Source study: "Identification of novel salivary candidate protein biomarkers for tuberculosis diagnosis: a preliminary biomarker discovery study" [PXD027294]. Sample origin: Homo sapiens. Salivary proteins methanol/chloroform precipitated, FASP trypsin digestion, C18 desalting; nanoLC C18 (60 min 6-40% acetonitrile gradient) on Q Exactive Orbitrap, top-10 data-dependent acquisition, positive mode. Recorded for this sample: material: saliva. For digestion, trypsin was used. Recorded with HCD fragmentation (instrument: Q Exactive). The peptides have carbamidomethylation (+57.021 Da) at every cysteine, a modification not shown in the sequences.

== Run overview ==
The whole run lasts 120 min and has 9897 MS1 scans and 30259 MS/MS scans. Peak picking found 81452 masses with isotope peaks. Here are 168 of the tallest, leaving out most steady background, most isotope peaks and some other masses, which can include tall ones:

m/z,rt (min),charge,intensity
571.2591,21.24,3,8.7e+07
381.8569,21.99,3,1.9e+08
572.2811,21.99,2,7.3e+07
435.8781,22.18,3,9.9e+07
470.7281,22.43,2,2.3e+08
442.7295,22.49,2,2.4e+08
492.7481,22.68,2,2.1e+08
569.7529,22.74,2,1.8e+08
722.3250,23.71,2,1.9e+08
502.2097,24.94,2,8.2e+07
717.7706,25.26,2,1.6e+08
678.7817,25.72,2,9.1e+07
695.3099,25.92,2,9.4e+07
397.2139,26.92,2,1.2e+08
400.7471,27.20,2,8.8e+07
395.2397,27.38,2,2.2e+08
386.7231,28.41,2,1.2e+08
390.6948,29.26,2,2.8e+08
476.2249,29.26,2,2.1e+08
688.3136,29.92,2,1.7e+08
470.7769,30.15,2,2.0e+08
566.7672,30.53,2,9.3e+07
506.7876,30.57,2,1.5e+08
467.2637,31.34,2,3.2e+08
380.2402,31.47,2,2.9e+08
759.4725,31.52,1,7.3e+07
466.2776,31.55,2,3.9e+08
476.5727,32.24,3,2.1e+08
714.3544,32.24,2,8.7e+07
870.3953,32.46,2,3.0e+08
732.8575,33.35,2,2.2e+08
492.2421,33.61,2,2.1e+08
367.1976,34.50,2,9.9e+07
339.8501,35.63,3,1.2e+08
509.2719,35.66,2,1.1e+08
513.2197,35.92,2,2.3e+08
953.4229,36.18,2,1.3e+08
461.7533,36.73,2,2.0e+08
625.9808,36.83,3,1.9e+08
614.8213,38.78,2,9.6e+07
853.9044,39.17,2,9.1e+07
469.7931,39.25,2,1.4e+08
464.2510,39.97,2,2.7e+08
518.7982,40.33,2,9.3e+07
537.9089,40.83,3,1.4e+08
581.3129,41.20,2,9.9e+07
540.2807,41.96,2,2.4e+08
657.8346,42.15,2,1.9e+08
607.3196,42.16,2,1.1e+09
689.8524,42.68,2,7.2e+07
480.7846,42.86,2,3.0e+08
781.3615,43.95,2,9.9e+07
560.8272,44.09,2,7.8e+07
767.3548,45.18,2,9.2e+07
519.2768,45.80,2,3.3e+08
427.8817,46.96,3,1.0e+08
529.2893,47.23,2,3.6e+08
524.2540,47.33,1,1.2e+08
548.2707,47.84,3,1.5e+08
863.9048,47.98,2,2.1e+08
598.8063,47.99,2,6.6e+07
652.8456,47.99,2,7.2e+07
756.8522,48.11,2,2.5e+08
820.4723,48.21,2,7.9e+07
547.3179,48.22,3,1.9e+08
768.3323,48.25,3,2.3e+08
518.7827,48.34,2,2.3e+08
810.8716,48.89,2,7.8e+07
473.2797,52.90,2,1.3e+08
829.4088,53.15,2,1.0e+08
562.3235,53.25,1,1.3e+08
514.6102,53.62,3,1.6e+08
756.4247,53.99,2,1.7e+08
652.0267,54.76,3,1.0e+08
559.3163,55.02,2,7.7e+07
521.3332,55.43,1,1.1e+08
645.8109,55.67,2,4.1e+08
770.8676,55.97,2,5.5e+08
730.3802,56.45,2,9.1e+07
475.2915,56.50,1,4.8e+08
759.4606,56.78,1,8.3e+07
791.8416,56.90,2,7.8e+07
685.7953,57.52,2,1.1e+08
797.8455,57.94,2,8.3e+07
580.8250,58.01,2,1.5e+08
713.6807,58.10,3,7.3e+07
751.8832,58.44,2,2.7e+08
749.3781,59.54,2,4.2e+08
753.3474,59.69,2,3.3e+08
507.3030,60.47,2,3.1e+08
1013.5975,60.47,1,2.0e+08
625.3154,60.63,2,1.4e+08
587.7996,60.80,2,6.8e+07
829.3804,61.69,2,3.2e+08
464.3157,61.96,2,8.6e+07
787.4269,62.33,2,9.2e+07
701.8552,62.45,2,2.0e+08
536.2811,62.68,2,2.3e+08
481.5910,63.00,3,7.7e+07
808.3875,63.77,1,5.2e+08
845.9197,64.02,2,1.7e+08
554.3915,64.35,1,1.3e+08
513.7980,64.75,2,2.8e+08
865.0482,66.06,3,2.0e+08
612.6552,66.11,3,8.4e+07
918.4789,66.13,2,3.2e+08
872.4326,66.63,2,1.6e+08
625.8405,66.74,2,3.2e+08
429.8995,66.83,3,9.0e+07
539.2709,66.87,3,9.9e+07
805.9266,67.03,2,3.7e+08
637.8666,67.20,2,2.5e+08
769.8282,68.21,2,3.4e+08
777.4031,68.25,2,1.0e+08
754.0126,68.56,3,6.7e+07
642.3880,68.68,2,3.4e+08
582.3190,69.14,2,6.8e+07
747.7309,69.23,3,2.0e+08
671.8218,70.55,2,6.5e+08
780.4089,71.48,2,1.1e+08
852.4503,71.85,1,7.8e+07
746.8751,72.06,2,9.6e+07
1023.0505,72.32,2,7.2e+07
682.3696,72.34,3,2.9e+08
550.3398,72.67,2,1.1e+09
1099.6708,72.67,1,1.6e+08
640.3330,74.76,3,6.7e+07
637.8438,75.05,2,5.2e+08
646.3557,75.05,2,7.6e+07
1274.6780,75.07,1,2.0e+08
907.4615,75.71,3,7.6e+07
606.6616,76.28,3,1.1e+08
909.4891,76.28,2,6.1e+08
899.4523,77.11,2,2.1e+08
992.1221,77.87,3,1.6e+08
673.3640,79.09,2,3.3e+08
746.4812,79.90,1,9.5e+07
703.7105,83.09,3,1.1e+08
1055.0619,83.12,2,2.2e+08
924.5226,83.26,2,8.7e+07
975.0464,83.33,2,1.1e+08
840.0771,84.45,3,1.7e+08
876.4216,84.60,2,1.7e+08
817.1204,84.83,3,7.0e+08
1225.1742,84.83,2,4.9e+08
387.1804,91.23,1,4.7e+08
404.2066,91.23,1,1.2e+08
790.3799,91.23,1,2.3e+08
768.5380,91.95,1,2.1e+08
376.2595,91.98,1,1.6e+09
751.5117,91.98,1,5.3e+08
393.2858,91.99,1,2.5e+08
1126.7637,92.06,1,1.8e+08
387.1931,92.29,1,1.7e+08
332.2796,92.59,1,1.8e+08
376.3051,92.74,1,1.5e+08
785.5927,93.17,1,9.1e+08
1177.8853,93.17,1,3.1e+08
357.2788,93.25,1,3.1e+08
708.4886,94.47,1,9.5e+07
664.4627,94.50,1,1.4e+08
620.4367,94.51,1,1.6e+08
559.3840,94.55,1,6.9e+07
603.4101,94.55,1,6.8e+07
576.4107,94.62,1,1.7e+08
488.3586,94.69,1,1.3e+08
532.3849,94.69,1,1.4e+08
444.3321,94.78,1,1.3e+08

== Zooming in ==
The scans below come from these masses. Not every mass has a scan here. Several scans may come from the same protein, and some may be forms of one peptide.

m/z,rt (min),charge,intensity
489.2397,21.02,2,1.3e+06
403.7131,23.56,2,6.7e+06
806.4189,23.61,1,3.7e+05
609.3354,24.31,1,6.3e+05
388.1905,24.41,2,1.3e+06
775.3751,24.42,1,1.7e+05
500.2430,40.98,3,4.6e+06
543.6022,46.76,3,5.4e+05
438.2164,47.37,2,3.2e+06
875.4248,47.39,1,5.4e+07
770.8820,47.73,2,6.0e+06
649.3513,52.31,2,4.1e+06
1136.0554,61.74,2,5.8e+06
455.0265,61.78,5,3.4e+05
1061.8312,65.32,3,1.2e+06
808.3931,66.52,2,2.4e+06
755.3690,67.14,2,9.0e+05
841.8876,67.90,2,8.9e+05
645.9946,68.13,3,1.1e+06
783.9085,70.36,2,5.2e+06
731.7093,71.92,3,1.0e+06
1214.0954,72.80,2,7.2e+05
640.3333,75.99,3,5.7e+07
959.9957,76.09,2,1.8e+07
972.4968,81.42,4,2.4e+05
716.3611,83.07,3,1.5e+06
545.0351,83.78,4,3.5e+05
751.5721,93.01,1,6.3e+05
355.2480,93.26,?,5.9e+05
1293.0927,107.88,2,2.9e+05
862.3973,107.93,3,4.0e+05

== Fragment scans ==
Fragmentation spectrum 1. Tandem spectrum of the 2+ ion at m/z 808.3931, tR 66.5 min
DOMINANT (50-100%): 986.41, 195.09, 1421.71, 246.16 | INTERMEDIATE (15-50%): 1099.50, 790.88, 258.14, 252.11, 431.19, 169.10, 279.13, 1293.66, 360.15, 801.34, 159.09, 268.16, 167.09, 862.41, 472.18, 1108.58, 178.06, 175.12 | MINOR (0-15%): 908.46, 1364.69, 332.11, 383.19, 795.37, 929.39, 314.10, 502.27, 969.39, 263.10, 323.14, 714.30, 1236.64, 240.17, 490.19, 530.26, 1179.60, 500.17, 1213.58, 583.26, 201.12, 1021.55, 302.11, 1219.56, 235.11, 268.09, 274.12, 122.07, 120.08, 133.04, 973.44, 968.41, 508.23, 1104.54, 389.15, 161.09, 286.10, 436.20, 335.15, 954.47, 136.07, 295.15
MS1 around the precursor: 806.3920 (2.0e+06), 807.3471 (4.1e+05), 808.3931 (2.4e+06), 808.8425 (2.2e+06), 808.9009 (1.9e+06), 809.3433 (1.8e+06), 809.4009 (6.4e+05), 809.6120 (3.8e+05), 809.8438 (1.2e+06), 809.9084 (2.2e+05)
Peak labels: 175.12 (y1 +R), 246.16 (y2 +A), 795.37 (y6), 908.46 (y7 +L), 1021.55 (y8 +I), 1108.58 (y9 +S), 1236.64 (y11 +GA), 1293.66 (y12 +G), 1364.69 (y13 +A), 1421.71 (y14 +G), 195.09 (b2 +GH), 252.11 (b3 +G), 323.14 (b4 +A), 508.23 (b7 +GGA), 502.27 (y8-H2O++), 167.09 (a2), 295.15 (a4), 120.08 (Imm-F), 159.09 (Imm-W)
Sequence: GHGAGGASILTFWDAR 90%
Source protein: Alpha-amylase 1A (AMY1A, P0DUB6) (or a close relative)

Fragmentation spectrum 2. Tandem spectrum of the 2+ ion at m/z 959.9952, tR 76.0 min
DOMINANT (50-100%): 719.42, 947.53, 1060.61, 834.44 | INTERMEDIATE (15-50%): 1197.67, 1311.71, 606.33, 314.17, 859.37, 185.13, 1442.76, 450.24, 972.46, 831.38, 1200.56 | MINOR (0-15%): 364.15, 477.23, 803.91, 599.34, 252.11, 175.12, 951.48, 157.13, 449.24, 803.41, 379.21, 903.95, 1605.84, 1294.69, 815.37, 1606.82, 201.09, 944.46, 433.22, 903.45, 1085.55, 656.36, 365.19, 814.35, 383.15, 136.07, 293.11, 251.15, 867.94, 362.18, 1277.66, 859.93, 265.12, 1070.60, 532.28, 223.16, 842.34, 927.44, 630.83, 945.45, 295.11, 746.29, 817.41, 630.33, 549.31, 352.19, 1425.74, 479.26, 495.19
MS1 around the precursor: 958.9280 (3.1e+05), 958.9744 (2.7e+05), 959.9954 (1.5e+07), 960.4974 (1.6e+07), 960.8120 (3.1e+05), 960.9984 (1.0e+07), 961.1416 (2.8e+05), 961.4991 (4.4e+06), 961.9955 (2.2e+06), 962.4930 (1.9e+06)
Peak labels: 175.12 (y1 +R), 379.21 (y3 +GF), 450.24 (y4 +A), 549.31 (y5 +V), 606.33 (y6 +G), 719.42 (y7 +I), 834.44 (y8 +D), 947.53 (y9 +I), 1060.61 (y10 +L), 1197.67 (y11 +H), 599.34 (y11++), 1311.71 (y12 +N), 656.36 (y12++), 1442.76 (y13 +M), 803.41 (y14++ +Y), 867.94 (y15++ +E), 903.45 (y16++ +A), 185.13 (b2 +IA), 314.17 (b3 +E), 477.23 (b4 +Y), 859.37 (b7 +MNH), 972.46 (b8 +L), 1085.55 (b9 +I), 1200.56 (b10 +D), 362.18 (y3-NH3), 433.22 (y4-NH3), 1294.69 (y12-NH3), 842.34 (b7-NH3), 157.13 (a2), 449.24 (a4), 831.38 (a7), 944.46 (a8), 951.48 (parent-NH3++), 201.09 (internal AE), 223.16 (internal HL-CO), 251.15 (internal HL), 252.11 (internal NH), 265.12 (internal EY-CO), 293.11 (internal EY), 295.11 (internal YM), 364.15 (internal AEY), 365.19 (internal NHL), 383.15 (internal MNH), 495.19 (internal AEYM), 136.07 (Imm-Y), 803.91 (y14++ iso1), 903.95 (y16++ iso1)
Sequence: IAEYMNHLIDIGVAGFR 99%
Source protein: Alpha-amylase 1A (AMY1A, P0DUB6) (or a close relative)

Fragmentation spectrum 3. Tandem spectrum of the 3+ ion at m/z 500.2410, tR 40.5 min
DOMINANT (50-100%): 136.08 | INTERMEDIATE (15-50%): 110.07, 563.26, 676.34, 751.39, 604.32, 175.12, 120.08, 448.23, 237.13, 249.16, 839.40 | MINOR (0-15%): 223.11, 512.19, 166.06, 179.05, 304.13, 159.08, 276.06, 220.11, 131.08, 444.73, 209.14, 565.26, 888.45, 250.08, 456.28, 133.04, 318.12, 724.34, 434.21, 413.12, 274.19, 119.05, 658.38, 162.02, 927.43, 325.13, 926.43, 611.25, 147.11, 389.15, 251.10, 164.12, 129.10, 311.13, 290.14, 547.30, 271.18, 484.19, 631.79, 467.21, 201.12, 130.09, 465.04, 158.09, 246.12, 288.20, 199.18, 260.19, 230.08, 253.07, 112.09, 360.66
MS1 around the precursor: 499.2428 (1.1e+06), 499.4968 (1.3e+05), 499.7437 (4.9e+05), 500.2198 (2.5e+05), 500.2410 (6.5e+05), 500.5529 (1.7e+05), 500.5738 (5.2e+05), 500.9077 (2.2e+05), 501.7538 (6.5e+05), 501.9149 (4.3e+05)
Peak labels: 175.12 (y1 +R), 434.21 (y3 +VC), 547.30 (y4 +L), 604.32 (y5 +G), 751.39 (y6 +F), 888.45 (y7 +H), 444.73 (y7++), 631.79 (y10++ +CDV), 467.21 (y11+++ +H), 237.13 (b2 +VH), 512.19 (b4 +CD), 611.25 (b5 +V), 158.09 (y1-NH3), 318.12 (y2-NH3), 209.14 (a2), 484.19 (a4), 413.12 (internal HCD), 110.07 (Imm-H), 112.09 (Imm-R-NH3), 120.08 (Imm-F), 133.04 (Imm-C(cam))
Sequence: VHCDVHFGLVCR 99%
Source protein: Mucin-5B (MUC5B, Q9HC84)

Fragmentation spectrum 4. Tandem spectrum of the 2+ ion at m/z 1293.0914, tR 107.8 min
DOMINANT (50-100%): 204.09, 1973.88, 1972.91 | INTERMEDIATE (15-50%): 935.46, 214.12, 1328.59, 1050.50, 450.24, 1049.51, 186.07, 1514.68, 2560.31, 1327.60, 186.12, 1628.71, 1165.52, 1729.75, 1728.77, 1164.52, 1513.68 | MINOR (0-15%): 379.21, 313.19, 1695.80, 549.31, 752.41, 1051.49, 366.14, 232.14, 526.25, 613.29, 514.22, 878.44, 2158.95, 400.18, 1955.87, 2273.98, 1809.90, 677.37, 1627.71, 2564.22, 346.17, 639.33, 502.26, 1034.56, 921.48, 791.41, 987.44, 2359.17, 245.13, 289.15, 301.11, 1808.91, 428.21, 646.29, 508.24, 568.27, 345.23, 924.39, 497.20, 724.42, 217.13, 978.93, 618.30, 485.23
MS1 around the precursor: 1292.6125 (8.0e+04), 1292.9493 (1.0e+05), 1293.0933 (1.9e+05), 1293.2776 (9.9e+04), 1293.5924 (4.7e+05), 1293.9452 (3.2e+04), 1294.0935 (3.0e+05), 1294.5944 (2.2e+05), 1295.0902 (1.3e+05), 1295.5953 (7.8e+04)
Peak labels: 232.14 (y2 +GR), 379.21 (y3 +F), 450.24 (y4 +A), 549.31 (y5 +V), 677.37 (y6 +Q), 791.41 (y7 +N), 878.44 (y8 +S), 935.46 (y9 +G), 1049.51 (y10 +N), 1327.60 (y12 +YD), 1513.68 (y13 +W), 1627.71 (y14 +N), 1728.77 (y15 +T), 214.12 (b2 +NV), 313.19 (b3 +V), 428.21 (b4 +D), 485.23 (b5 +G), 613.29 (b6 +Q), 1955.87 (y17-NH3), 186.12 (a2), 301.11 (internal DGQ), 346.17 (internal PFT), 400.18 (internal VDGQ), 1514.68 (y13 iso1)
Sequence: NVVDGQPFTNWYDNGSNQVAFGR 99%
Source protein: Alpha-amylase 1A (AMY1A, P0DUB6) (or a close relative)

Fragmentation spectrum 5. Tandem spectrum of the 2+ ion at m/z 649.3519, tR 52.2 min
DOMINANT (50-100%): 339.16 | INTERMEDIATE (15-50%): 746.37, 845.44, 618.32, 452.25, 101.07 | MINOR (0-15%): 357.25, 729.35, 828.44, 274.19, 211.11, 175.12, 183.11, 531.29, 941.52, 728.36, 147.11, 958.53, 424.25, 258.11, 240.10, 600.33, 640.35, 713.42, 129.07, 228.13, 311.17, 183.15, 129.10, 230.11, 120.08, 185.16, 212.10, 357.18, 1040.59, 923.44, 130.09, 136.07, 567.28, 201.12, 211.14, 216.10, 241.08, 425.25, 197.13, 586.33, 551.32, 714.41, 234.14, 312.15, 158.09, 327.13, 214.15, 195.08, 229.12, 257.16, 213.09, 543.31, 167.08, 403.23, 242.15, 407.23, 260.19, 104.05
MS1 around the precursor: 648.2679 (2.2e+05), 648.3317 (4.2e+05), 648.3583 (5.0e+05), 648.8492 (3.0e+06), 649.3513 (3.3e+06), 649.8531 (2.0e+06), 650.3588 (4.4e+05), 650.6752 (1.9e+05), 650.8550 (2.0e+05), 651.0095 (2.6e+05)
Peak labels: 147.11 (y1 +K), 260.19 (y2 +I), 357.25 (y3 +P), 543.31 (y5 +GE), 600.33 (y6 +G), 713.42 (y7 +L), 828.44 (y8 +D), 941.52 (y9 +I), 1040.59 (y10 +V), 258.11 (b2 +QE), 357.18 (b3 +V), 129.10 (y1-H2O), 130.09 (y1-NH3), 240.10 (b2-H2O), 241.08 (b2-NH3), 339.16 (b3-H2O), 452.25 (b4-H2O), 567.28 (b5-H2O), 923.44 (b9-H2O), 101.07 (a1), 230.11 (a2), 640.35 (parent-H2O++), 183.15 (internal PI-CO), 201.12 (internal EV-CO), 211.11 (internal EV-H2O), 211.14 (internal PI), 228.13 (internal LGG), 229.12 (internal EV)
Sequence: QEVIDLGGEPIK 99%
Source protein: Alpha-amylase 1A (AMY1A, P0DUB6) (or a close relative)

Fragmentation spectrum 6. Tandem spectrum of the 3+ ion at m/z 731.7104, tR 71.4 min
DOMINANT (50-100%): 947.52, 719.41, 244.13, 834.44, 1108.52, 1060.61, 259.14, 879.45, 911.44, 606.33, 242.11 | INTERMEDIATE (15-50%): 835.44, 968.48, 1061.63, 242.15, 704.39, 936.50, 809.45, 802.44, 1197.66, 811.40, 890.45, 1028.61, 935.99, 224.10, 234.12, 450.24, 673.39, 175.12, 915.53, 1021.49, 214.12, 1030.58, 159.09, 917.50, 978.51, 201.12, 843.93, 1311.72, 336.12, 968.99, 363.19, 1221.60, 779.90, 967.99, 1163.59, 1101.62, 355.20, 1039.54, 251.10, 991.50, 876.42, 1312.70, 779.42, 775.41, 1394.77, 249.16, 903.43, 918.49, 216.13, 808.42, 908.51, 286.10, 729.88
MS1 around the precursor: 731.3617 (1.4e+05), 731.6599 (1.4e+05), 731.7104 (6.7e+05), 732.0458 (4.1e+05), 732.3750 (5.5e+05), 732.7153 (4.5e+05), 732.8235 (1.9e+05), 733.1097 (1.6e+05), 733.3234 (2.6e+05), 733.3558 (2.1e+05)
Compared with scan 2, the neutral mass is about 274.13 Da heavier. Recurring here: that scan's y4, y6, y7, y8, y9, y10, y11 and y12.
Peak labels: 175.12 (y1 +R), 450.24 (y4 +AGF), 606.33 (y6 +GV), 719.41 (y7 +I), 834.44 (y8 +D), 947.52 (y9 +I), 1060.61 (y10 +L), 1197.66 (y11 +H), 1311.72 (y12 +N), 729.88 (y13++ +M(+15.99)), 811.40 (y14++ +Y), 911.44 (y16++ +AE), 967.99 (y17++ +I), 259.14 (b2 +SK(+43.01)), 879.45 (y16-CH4SO++), 935.99 (y17-CH4SO++), 242.11 (b2-NH3), 355.20 (b3-NH3)
Sequence: SK(+43.01)IAEYM(+15.99)NHLIDIGVAGFR 90%
Source protein: Alpha-amylase 1A (AMY1A, P0DUB6) (or a close relative)

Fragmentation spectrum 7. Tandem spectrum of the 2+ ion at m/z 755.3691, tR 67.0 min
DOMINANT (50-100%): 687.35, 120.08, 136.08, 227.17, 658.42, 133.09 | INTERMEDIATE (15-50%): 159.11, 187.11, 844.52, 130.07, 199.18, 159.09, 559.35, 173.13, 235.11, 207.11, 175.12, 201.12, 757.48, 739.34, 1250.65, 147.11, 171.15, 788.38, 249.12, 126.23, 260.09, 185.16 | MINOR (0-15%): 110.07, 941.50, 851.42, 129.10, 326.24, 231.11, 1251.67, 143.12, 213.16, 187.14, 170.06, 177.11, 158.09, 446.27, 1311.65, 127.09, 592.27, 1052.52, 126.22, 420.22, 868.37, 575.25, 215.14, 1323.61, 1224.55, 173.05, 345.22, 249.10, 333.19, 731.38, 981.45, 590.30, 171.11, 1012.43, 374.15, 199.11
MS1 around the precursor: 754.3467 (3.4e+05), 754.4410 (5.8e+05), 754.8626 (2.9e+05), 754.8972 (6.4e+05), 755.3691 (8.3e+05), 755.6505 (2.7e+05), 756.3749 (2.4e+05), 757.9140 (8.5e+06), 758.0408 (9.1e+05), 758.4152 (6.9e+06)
Peak labels: 147.11 (y1 +K), 333.19 (y2 +W), 420.22 (y3 +S), 592.27 (y5 +GN(+0.98)), 739.34 (y6 +F), 981.45 (y8 +LE), 1224.55 (y11 +GDA), 1323.61 (y12 +V), 187.11 (b2 +SV), 129.10 (y1-H2O), 575.25 (y5-NH3), 159.11 (a2), 260.09 (internal GN(+0.98)S), 120.08 (Imm-F), 159.09 (Imm-W)
Sequence: SVVGDALEFGN(+0.98)SWK 85%
Source protein: Mucin-5B (MUC5B, Q9HC84)

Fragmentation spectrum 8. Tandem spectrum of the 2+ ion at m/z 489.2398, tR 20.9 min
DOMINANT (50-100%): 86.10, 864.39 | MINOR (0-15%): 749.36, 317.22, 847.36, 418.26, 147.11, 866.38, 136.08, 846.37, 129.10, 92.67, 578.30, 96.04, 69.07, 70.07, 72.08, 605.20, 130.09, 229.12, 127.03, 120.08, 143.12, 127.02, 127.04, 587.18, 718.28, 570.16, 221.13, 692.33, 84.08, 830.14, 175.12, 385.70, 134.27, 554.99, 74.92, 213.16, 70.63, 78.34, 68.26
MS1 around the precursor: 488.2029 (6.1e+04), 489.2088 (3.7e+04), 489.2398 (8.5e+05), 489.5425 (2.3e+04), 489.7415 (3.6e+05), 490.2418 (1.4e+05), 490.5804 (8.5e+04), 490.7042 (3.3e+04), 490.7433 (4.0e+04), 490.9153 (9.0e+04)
Peak labels: 147.11 (y1 +K), 317.22 (y3 +GI), 418.26 (y4 +T), 578.30 (y5 +C), 692.33 (y6 +N), 749.36 (y7 +G), 864.39 (y8 +N(+0.98)), 229.12 (b2 +IN(+0.98)), 718.28 (b7), 129.10 (y1-H2O), 130.09 (y1-NH3), 846.37 (y8-H2O), 847.36 (y8-NH3), 84.08 (Imm-K-NH3), 86.10 (Imm-L/I)
Sequence: IN(+0.98)GNCTGIK 99%
Source protein: Alpha-amylase 1A (AMY1A, P0DUB6) (or a close relative)

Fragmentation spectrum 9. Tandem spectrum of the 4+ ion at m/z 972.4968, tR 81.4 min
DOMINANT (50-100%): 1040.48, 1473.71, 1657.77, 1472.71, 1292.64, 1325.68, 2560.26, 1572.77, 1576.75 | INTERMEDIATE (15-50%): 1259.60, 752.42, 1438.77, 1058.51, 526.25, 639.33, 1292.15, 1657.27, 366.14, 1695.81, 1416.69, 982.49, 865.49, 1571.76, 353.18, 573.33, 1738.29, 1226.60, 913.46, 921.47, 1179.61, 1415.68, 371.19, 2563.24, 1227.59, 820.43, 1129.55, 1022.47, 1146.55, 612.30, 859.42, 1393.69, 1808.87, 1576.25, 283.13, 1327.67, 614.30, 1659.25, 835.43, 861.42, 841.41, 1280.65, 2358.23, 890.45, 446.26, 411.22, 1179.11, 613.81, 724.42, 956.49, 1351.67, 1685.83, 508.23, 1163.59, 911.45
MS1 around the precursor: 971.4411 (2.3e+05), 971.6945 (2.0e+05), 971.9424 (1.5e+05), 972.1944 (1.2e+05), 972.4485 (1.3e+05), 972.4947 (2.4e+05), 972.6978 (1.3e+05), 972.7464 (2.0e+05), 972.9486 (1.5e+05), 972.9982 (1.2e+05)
Peak labels: 1226.60 (y9), 613.81 (y9++), 1325.68 (y10 +V), 1438.77 (y11 +L), 1259.60 (b11), 2560.26 (b23), 1280.65 (b23++), 861.42 (y6-NH3)
Sequence: YQLTLWGPEGNILDYAN(+0.98)KQLAGLVANYYTPRWR isolated at M+2 20%; else YQ(+0.98)LTLWGPEGNILDYANKQLAGLVANYYTPRWR isolated at M+2 15%; else YQLTLWGPEGN(+0.98)ILDYANKQLAGLVANYYTPRWR isolated at M+2 10%; else YQLTLWGPEGNILDYANKQ(+0.98)LAGLVANYYTPRWR isolated at M+2 5%
Source protein: Alpha-N-acetylglucosaminidase (NAGLU, P54802), if the peptide is right

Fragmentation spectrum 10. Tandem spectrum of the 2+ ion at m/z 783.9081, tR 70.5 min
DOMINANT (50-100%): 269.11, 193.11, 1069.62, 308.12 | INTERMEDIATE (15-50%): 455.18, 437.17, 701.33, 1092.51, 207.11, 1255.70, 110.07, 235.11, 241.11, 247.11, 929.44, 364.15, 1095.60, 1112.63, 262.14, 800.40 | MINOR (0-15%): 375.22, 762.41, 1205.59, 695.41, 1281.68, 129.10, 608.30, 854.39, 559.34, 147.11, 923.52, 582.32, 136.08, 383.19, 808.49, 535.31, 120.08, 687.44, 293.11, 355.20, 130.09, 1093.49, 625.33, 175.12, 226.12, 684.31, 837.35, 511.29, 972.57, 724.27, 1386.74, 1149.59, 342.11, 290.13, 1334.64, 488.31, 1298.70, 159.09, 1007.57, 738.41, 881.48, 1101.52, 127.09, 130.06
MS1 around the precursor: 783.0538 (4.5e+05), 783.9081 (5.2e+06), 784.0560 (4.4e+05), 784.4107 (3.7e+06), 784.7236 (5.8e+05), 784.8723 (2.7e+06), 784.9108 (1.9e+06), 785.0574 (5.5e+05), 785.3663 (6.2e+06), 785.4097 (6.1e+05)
Peak labels: no assignments
Sequence: no reliable match

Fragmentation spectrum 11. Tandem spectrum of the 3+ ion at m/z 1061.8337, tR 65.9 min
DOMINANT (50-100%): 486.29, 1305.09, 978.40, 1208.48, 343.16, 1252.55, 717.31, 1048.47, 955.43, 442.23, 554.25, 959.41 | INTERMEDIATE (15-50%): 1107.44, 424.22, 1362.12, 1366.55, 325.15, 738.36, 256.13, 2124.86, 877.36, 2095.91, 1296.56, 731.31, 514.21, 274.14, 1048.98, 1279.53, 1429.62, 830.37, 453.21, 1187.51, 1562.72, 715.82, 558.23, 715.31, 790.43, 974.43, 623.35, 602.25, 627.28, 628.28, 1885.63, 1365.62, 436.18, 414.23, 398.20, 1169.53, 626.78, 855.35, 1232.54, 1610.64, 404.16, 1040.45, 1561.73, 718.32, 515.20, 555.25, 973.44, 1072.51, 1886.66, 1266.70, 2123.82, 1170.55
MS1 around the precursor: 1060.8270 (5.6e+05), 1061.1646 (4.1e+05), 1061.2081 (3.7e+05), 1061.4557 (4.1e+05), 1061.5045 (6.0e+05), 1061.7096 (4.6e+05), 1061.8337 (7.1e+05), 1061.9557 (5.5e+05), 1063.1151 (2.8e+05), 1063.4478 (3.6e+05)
Peak labels: 973.44 (y18++), 274.14 (a3)
Sequence: EATVFDLPKFSVCGSSQESDSLPNSAHDR isolated at M+3 55%
Source protein: Fidgetin-like protein 1 (FIGNL1, Q6PIW4), if the peptide is right

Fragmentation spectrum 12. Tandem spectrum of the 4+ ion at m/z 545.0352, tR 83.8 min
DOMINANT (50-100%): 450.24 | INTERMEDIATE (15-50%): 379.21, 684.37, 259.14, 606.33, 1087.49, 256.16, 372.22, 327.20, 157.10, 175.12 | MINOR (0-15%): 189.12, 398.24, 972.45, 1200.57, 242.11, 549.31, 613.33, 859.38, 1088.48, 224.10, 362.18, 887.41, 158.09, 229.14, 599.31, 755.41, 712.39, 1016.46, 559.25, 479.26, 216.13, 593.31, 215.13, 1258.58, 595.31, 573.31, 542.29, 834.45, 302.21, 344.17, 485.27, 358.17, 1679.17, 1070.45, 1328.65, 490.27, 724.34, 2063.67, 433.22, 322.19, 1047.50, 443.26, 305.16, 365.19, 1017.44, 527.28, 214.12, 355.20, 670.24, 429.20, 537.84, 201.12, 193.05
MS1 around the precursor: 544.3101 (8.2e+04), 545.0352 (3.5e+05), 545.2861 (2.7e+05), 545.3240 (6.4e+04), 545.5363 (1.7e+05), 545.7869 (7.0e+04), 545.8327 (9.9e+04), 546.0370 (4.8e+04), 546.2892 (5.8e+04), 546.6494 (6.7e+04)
Compared with scan 6, this peptide measures about 16.00 Da lighter. Recurring here: scan 6's b2, y1, y4, y6 and y8.
Peak labels: 175.12 (y1 +R), 322.19 (y2 +F), 379.21 (y3 +G), 450.24 (y4 +A), 549.31 (y5 +V), 606.33 (y6 +G), 834.45 (y8 +DI), 259.14 (b2 +(+43.01)-SK), 372.22 (b3 +I), 443.26 (b4 +A), 559.25 (b9++), 158.09 (y1-NH3), 305.16 (y2-NH3), 362.18 (y3-NH3), 433.22 (y4-NH3), 242.11 (b2-NH3), 355.20 (b3-NH3), 157.10 (internal GV), 365.19 (internal NHL), 479.26 (internal HLID)
Sequence: (+43.01)-SKIAEYMNHLIDIGVAGFR 60%; else SK(+43.01)IAEYMNHLIDIGVAGFR 30%
Source protein: Alpha-amylase 1A (AMY1A, P0DUB6) (or a close relative)

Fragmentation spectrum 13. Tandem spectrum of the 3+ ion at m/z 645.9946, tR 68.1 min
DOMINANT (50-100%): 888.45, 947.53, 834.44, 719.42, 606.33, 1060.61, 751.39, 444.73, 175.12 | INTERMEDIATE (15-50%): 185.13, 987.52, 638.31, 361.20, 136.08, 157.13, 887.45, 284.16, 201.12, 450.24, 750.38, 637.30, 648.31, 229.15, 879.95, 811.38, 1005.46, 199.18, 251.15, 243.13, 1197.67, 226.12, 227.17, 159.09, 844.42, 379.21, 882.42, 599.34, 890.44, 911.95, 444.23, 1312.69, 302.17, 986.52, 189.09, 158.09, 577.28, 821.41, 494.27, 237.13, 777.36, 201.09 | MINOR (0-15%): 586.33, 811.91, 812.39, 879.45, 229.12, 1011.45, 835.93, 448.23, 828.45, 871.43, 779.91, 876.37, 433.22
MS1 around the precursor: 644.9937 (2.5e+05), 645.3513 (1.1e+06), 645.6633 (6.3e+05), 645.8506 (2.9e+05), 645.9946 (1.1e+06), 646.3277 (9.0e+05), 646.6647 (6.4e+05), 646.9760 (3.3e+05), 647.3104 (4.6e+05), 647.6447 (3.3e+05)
Compared with scan 2, this peptide measures about 16.99 Da heavier. Recurring here: that scan's y4, y6, y7, y8, y9, y10, y11 and y11++. Shifted by that mass, divided by the ion's charge: that scan's y16++ to 911.95.
Peak labels: 175.12 (y1 +R), 379.21 (y3 +GF), 450.24 (y4 +A), 606.33 (y6 +GV), 719.42 (y7 +I), 834.44 (y8 +D), 947.53 (y9 +I), 1060.61 (y10 +L), 1197.67 (y11 +H), 599.34 (y11++), 1312.69 (y12 +N(+0.98)), 911.95 (y16++), 185.13 (b2 +IA), 158.09 (y1-NH3), 361.20 (y3-H2O), 433.22 (y4-NH3), 157.13 (a2), 136.08 (Imm-Y)
Sequence: IAEYM(+15.99)N(+0.98)HLIDIGVAGFR 98%
Source protein: Alpha-amylase 1A (AMY1A, P0DUB6) (or a close relative)

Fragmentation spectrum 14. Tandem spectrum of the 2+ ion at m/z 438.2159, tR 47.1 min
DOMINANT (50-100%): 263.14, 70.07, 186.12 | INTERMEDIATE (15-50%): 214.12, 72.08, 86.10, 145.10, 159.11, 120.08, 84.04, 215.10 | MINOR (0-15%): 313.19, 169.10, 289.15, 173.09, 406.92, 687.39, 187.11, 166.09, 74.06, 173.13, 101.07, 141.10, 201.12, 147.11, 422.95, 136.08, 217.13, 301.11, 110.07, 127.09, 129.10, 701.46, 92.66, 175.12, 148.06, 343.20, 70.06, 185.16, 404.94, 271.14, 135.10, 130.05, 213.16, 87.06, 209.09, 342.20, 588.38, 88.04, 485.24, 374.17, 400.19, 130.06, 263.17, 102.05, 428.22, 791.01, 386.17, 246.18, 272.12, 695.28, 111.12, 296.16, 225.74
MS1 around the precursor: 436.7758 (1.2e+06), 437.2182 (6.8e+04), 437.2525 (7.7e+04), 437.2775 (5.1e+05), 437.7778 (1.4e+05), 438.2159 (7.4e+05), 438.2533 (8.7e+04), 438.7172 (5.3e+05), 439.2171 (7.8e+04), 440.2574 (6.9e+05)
Relative to scan 4, the neutral mass is about 1709.75 Da lighter. The peaks in common include scan 4's b2, b3, b4 and b5.
Peak labels: 166.09 (y1 +F), 263.14 (y2 +P), 214.12 (b2 +NV), 313.19 (b3 +V), 428.22 (b4 +D), 485.24 (b5 +G), 374.17 (y3-NH3), 296.16 (b3-NH3), 87.06 (a1), 186.12 (a2), 187.11 (internal VD-CO), 215.10 (internal VD), 272.12 (internal VDG), 301.11 (internal DGQ), 70.07 (Imm-P), 72.08 (Imm-V), 84.04 (Imm-Q-NH3), 88.04 (Imm-D), 101.07 (Imm-Q), 120.08 (Imm-F)
Sequence: NVVDGQPF 99%
Source protein: Alpha-amylase 1A (AMY1A, P0DUB6) (or a close relative)

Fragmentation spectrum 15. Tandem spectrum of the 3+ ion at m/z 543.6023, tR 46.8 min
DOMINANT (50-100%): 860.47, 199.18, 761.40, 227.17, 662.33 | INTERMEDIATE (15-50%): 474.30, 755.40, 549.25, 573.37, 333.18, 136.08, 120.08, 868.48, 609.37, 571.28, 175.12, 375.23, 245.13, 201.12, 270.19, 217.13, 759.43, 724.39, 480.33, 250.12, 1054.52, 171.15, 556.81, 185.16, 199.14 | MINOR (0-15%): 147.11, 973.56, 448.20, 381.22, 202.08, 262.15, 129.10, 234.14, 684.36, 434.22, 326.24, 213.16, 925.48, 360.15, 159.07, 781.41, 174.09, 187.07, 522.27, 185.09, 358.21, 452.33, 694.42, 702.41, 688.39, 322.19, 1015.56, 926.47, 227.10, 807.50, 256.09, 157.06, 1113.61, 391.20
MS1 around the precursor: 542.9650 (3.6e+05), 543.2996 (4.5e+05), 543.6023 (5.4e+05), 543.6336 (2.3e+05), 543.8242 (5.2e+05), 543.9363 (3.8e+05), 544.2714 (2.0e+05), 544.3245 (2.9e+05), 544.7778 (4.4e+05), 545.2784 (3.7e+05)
Peak labels: 147.11 (y1 +K), 234.14 (y2 +S), 434.22 (y4 +AE), 571.28 (y5 +H), 684.36 (y6 +I), 755.40 (y7 +A), 868.48 (y8 +I), 1015.56 (y9 +F), 556.81 (y10++ +P), 202.08 (b2 +NS), 129.10 (y1-H2O), 256.09 (b3-NH3), 174.09 (a2), 245.13 (a3), 120.08 (Imm-F)
Sequence: NSAEDPFIAIHAESK 99%
Source protein: Alpha-amylase 1A (AMY1A, P0DUB6) (or a close relative)

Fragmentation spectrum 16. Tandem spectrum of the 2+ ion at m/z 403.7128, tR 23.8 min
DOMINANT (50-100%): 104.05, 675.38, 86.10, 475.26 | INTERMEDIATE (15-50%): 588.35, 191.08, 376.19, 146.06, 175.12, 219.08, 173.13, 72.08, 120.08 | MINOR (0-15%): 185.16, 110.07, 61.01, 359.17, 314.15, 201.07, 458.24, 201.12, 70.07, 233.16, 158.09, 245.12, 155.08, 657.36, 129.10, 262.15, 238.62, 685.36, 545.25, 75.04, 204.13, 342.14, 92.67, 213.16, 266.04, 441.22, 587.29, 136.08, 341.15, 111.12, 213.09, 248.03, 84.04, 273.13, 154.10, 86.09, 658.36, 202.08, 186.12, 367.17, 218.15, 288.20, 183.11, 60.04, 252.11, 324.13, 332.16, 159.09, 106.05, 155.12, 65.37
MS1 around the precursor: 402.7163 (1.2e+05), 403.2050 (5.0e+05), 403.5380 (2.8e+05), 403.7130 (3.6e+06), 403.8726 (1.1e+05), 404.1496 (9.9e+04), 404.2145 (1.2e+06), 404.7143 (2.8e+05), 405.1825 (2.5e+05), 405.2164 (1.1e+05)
Peak labels: 175.12 (y1 +R), 262.15 (y2 +S), 376.19 (y3 +N), 475.26 (y4 +V), 588.35 (y5 +L), 675.38 (y6 +S), 219.08 (b2 +MS), 332.16 (b3 +L), 158.09 (y1-NH3), 245.12 (y2-NH3), 359.17 (y3-NH3), 657.36 (y6-H2O), 658.36 (y6-NH3), 201.07 (b2-H2O), 314.15 (b3-H2O), 191.08 (a2), 173.13 (internal SL-CO), 183.11 (internal SL-H2O), 185.16 (internal LV-CO), 201.12 (internal SL), 202.08 (internal NS), 213.16 (internal LV), 60.04 (Imm-S), 72.08 (Imm-V), 86.10 (Imm-L/I), 104.05 (Imm-M)
Sequence: MSLVNSR 99%
Source protein: Cystatin-S (CST4, P01036) (or a close relative)

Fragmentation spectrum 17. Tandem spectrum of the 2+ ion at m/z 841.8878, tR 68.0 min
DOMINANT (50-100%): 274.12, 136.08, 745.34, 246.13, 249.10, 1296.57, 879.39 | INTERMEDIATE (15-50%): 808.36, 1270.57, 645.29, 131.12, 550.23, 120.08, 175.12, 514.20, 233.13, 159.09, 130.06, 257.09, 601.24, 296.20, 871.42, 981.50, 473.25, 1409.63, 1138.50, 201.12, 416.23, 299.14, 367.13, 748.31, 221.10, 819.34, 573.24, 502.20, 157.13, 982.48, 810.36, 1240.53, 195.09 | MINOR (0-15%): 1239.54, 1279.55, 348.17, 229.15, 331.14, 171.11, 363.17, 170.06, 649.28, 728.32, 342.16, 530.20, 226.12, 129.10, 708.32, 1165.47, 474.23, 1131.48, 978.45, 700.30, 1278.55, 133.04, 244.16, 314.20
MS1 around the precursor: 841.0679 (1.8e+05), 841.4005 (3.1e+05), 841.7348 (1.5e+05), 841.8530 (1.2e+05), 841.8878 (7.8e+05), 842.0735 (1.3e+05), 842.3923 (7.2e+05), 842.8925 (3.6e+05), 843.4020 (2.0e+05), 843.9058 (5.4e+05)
Peak labels: 416.23 (y3 +HFI), 473.25 (y4 +G), 645.29 (y6 +GD), 808.36 (y7 +Y), 879.39 (y8 +A), 978.45 (y9 +V), 1138.50 (y10 +C), 1239.54 (y11 +T), 1296.57 (y12 +G), 1409.63 (y13 +L), 274.12 (b2 +LC), 1278.55 (y12-H2O), 246.13 (a2), 331.14 (internal CLG), 342.16 (internal GHF), 367.13 (internal GDGH), 120.08 (Imm-F), 133.04 (Imm-C(cam)), 136.08 (Imm-Y), 1279.55 (y12-H2O iso1)
Sequence: LCLGTCVAYGDGHFI 99%
Source protein: Mucin-5B (MUC5B, Q9HC84)

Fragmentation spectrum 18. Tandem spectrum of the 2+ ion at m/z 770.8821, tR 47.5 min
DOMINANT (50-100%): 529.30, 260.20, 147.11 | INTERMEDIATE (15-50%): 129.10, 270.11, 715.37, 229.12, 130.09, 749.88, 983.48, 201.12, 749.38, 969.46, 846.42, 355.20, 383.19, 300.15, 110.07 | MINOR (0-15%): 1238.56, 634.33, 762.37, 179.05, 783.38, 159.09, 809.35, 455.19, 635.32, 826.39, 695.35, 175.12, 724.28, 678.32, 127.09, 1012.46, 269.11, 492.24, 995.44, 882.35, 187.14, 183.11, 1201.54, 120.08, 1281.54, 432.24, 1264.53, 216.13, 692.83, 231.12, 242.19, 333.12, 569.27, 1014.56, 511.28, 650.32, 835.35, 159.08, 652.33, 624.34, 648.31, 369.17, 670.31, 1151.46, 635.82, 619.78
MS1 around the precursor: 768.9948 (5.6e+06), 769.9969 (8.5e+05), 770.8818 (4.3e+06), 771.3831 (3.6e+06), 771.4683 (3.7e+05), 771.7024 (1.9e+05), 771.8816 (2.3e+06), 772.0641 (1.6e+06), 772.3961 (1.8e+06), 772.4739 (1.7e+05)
Peak labels: 147.11 (y1 +K), 260.20 (y2 +I), 432.24 (y4 +GD), 529.30 (y5 +P), 715.37 (y6 +W), 846.42 (y7 +M), 983.48 (y8 +H), 492.24 (y8++), 229.12 (b2 +LD), 300.15 (b3 +A), 695.35 (b6 +SK(+43.01)H), 826.39 (b7 +M), 1012.46 (b8 +W), 129.10 (y1-H2O), 130.09 (y1-NH3), 242.19 (y2-H2O), 511.28 (y5-H2O), 569.27 (y9-NH3++), 648.31 (y11-NH3++), 369.17 (b4-H2O), 678.32 (b6-NH3), 995.44 (b8-NH3), 1264.53 (b11-NH3), 201.12 (a2), 762.37 (parent-NH3++), 159.08 (internal AS), 269.11 (internal HM), 270.11 (internal PGD), 383.19 (internal PGDI), 455.19 (internal HMW), 110.07 (Imm-H), 159.09 (Imm-W)
Sequence: LDASK(+43.01)HMWPGDIK 90%
Source protein: Alpha-amylase 1A (AMY1A, P0DUB6) (or a close relative)

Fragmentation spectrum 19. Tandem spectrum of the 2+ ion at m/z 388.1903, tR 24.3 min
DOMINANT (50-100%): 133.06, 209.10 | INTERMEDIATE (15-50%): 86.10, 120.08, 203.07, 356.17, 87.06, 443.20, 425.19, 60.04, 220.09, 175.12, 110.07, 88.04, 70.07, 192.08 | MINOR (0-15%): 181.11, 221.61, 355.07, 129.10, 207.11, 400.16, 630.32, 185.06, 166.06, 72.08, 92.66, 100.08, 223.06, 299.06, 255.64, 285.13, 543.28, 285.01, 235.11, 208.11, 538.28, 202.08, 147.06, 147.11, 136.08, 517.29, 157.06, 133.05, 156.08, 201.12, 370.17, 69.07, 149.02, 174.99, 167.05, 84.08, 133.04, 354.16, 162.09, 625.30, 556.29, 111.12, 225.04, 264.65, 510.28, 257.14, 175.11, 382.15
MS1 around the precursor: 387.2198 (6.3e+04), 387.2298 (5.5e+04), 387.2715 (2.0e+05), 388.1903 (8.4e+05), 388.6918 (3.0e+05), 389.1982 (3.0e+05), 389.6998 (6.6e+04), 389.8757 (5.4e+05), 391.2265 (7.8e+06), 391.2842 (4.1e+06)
Peak labels: 133.06 (y1 +N), 220.09 (y2 +S), 209.10 (b2 +AH), 356.17 (b3 +F), 443.20 (b4 +S), 556.29 (b5 +I), 202.08 (y2-H2O), 203.07 (y2-NH3), 425.19 (b4-H2O), 538.28 (b5-H2O), 181.11 (a2), 201.12 (internal SI), 207.11 (internal FS-CO), 235.11 (internal FS), 257.14 (internal HF-CO), 285.13 (internal HF), 60.04 (Imm-S), 86.10 (Imm-L/I), 87.06 (Imm-N), 110.07 (Imm-H), 120.08 (Imm-F)
Sequence: AHFSISN 95%
Source protein: Alpha-amylase 1A (AMY1A, P0DUB6) (or a close relative)

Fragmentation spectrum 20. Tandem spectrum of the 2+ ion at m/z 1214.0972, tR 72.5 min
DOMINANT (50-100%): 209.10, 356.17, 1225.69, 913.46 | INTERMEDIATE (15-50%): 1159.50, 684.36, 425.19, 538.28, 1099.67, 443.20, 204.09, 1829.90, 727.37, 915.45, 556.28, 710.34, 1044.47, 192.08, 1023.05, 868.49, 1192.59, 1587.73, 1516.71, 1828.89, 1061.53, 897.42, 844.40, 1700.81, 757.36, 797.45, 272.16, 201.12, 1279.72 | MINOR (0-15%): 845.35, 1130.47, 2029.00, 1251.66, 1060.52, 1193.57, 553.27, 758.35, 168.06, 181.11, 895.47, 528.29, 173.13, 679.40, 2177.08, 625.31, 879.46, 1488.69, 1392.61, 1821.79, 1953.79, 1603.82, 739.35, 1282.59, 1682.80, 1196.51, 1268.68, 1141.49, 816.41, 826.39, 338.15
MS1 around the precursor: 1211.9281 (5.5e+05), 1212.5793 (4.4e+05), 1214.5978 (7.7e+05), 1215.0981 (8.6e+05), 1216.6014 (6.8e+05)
Relative to scan 19, the neutral mass is about 1651.81 Da heavier. Recurring here: scan 19's b2, b3, b4 and b5.
Peak labels: 727.37 (y6), 1268.68 (y11), 209.10 (b2 +AH), 356.17 (b3 +F), 443.20 (b4 +S), 556.28 (b5 +I), 757.36 (b7 +SN), 844.40 (b8 +S), 915.45 (b9 +A), 1044.47 (b10 +E), 1159.50 (b11 +D), 1516.71 (b14 +PFI), 1587.73 (b15 +A), 1700.81 (b16 +I), 710.34 (y6-NH3), 1251.66 (y11-NH3), 425.19 (b4-H2O), 538.28 (b5-H2O), 625.31 (b6-H2O), 739.35 (b7-H2O), 826.39 (b8-H2O), 897.42 (b9-H2O), 1141.49 (b11-H2O), 1682.80 (b16-H2O), 181.11 (a2), 528.29 (a5), 173.13 (internal SI-CO), 201.12 (internal SI), 338.15 (internal HAE), 679.40 (internal PFIAIH)
Sequence: AHFSISNSAEDPFIAIHAESK(+43.01)L 90%
Source protein: Alpha-amylase 1A (AMY1A, P0DUB6) (or a close relative)

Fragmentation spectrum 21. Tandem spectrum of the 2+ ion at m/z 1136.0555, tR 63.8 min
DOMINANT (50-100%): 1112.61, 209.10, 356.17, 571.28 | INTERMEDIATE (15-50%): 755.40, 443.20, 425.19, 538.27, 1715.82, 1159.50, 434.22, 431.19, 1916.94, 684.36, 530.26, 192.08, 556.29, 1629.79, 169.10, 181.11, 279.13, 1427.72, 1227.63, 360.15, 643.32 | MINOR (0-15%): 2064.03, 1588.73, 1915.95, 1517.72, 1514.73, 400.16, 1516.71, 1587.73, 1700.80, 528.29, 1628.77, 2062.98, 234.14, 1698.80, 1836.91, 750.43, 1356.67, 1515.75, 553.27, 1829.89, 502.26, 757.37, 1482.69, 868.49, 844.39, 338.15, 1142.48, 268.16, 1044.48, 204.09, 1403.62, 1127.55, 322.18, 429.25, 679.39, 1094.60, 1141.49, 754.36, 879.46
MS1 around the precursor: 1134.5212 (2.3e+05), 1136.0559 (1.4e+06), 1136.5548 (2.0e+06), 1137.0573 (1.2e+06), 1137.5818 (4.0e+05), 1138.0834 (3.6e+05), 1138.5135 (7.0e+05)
Relative to scan 15, the neutral mass is about 642.31 Da heavier. The peaks in common include that scan's y2, y4, y5, y6, y7 and y8. Moved by the same mass: scan 15's b2 to 844.39 (b8 here).
Peak labels: 234.14 (y2 +SK), 434.22 (y4 +AE), 571.28 (y5 +H), 684.36 (y6 +I), 755.40 (y7 +A), 868.49 (y8 +I), 1112.61 (y10 +PF), 1227.63 (y11 +D), 1356.67 (y12 +E), 1427.72 (y13 +A), 1514.73 (y14 +S), 1628.77 (y15 +N), 1715.82 (y16 +S), 1915.95 (y18 +SI), 2062.98 (y19 +F), 209.10 (b2 +AH), 356.17 (b3 +F), 443.20 (b4 +S), 556.29 (b5 +I), 643.32 (b6 +S), 757.37 (b7 +N), 844.39 (b8 +S), 1044.48 (b10 +AE), 1159.50 (b11 +D), 1403.62 (b13 +PF), 1516.71 (b14 +I), 1587.73 (b15 +A), 1700.80 (b16 +I), 553.27 (y5-H2O), 1094.60 (y10-H2O), 1698.80 (y16-NH3), 425.19 (b4-H2O), 538.27 (b5-H2O), 1141.49 (b11-H2O), 1142.48 (b11-NH3), 181.11 (a2), 528.29 (a5), 1127.55 (parent-NH3++), 322.18 (internal AIH), 360.15 (internal DPF), 429.25 (internal PFIA), 679.39 (internal PFIAIH), 1517.72 (b14 iso1), 1588.73 (b15 iso1), 1916.94 (y18 iso1)
Sequence: AHFSISNSAEDPFIAIHAESK 99%
Source protein: Alpha-amylase 1A (AMY1A, P0DUB6) (or a close relative)

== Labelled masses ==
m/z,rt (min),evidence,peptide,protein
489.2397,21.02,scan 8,IN(+0.98)GNCTGIK,AMY1A (or a close relative)
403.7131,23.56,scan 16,MSLVNSR,CST4 (or a close relative)
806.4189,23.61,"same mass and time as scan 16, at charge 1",MSLVNSR,CST4 (or a close relative)
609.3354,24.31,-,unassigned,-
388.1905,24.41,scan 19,AHFSISN,AMY1A (or a close relative)
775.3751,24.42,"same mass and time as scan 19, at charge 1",AHFSISN,AMY1A (or a close relative)
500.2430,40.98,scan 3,VHCDVHFGLVCR,MUC5B
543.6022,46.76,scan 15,NSAEDPFIAIHAESK,AMY1A (or a close relative)
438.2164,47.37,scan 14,NVVDGQPF,AMY1A (or a close relative)
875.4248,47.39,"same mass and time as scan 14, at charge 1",NVVDGQPF,AMY1A (or a close relative)
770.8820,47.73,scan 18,LDASK(+43.01)HMWPGDIK,AMY1A (or a close relative)
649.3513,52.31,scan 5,QEVIDLGGEPIK,AMY1A (or a close relative)
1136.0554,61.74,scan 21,AHFSISNSAEDPFIAIHAESK,AMY1A (or a close relative)
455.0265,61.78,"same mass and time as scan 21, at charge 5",AHFSISNSAEDPFIAIHAESK,AMY1A (or a close relative)
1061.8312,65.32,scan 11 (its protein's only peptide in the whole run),EATVFDLPKFSVCGSSQESDSLPNSAHDR isolated at M+3 (uncertain),"FIGNL1, if the peptide is right (rests on one peptide)"
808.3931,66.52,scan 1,GHGAGGASILTFWDAR,AMY1A (or a close relative)
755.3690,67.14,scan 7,SVVGDALEFGN(+0.98)SWK,MUC5B
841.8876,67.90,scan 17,LCLGTCVAYGDGHFI,MUC5B
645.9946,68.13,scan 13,IAEYM(+15.99)N(+0.98)HLIDIGVAGFR,AMY1A (or a close relative)
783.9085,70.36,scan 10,unassigned,-
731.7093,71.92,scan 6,SK(+43.01)IAEYM(+15.99)NHLIDIGVAGFR,AMY1A (or a close relative)
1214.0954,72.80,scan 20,AHFSISNSAEDPFIAIHAESK(+43.01)L,AMY1A (or a close relative)
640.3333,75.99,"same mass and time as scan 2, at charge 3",IAEYMNHLIDIGVAGFR,AMY1A (or a close relative)
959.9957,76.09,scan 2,IAEYMNHLIDIGVAGFR,AMY1A (or a close relative)
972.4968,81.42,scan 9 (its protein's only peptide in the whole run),YQLTLWGPEGNILDYAN(+0.98)KQLAGLVANYYTPRWR isolated at M+2 (only a guess),"NAGLU, if the peptide is right (rests on one peptide)"
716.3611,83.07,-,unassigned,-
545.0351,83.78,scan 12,(+43.01)-SKIAEYMNHLIDIGVAGFR (site uncertain),AMY1A (or a close relative)
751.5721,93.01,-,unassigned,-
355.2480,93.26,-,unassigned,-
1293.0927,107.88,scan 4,NVVDGQPFTNWYDNGSNQVAFGR,AMY1A (or a close relative)
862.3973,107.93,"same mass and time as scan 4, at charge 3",NVVDGQPFTNWYDNGSNQVAFGR,AMY1A (or a close relative)

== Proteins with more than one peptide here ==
- Scans 1, 2, 4, 5, 6, 8, 12, 13, 14, 15, 18, 19, 20 and 21: 12 peptides of Alpha-amylase 1A (AMY1A, P0DUB6). These scans cover residues 192-223, 247-258, 319-334, 414-436, 473-481 and 490-511 of its 511 residues. Each could also come from a close relative.
- Scans 3, 7 and 17: 3 peptides of Mucin-5B (MUC5B, Q9HC84). These scans cover residues 890-904, 1043-1056 and 1566-1577 of its 5762 residues.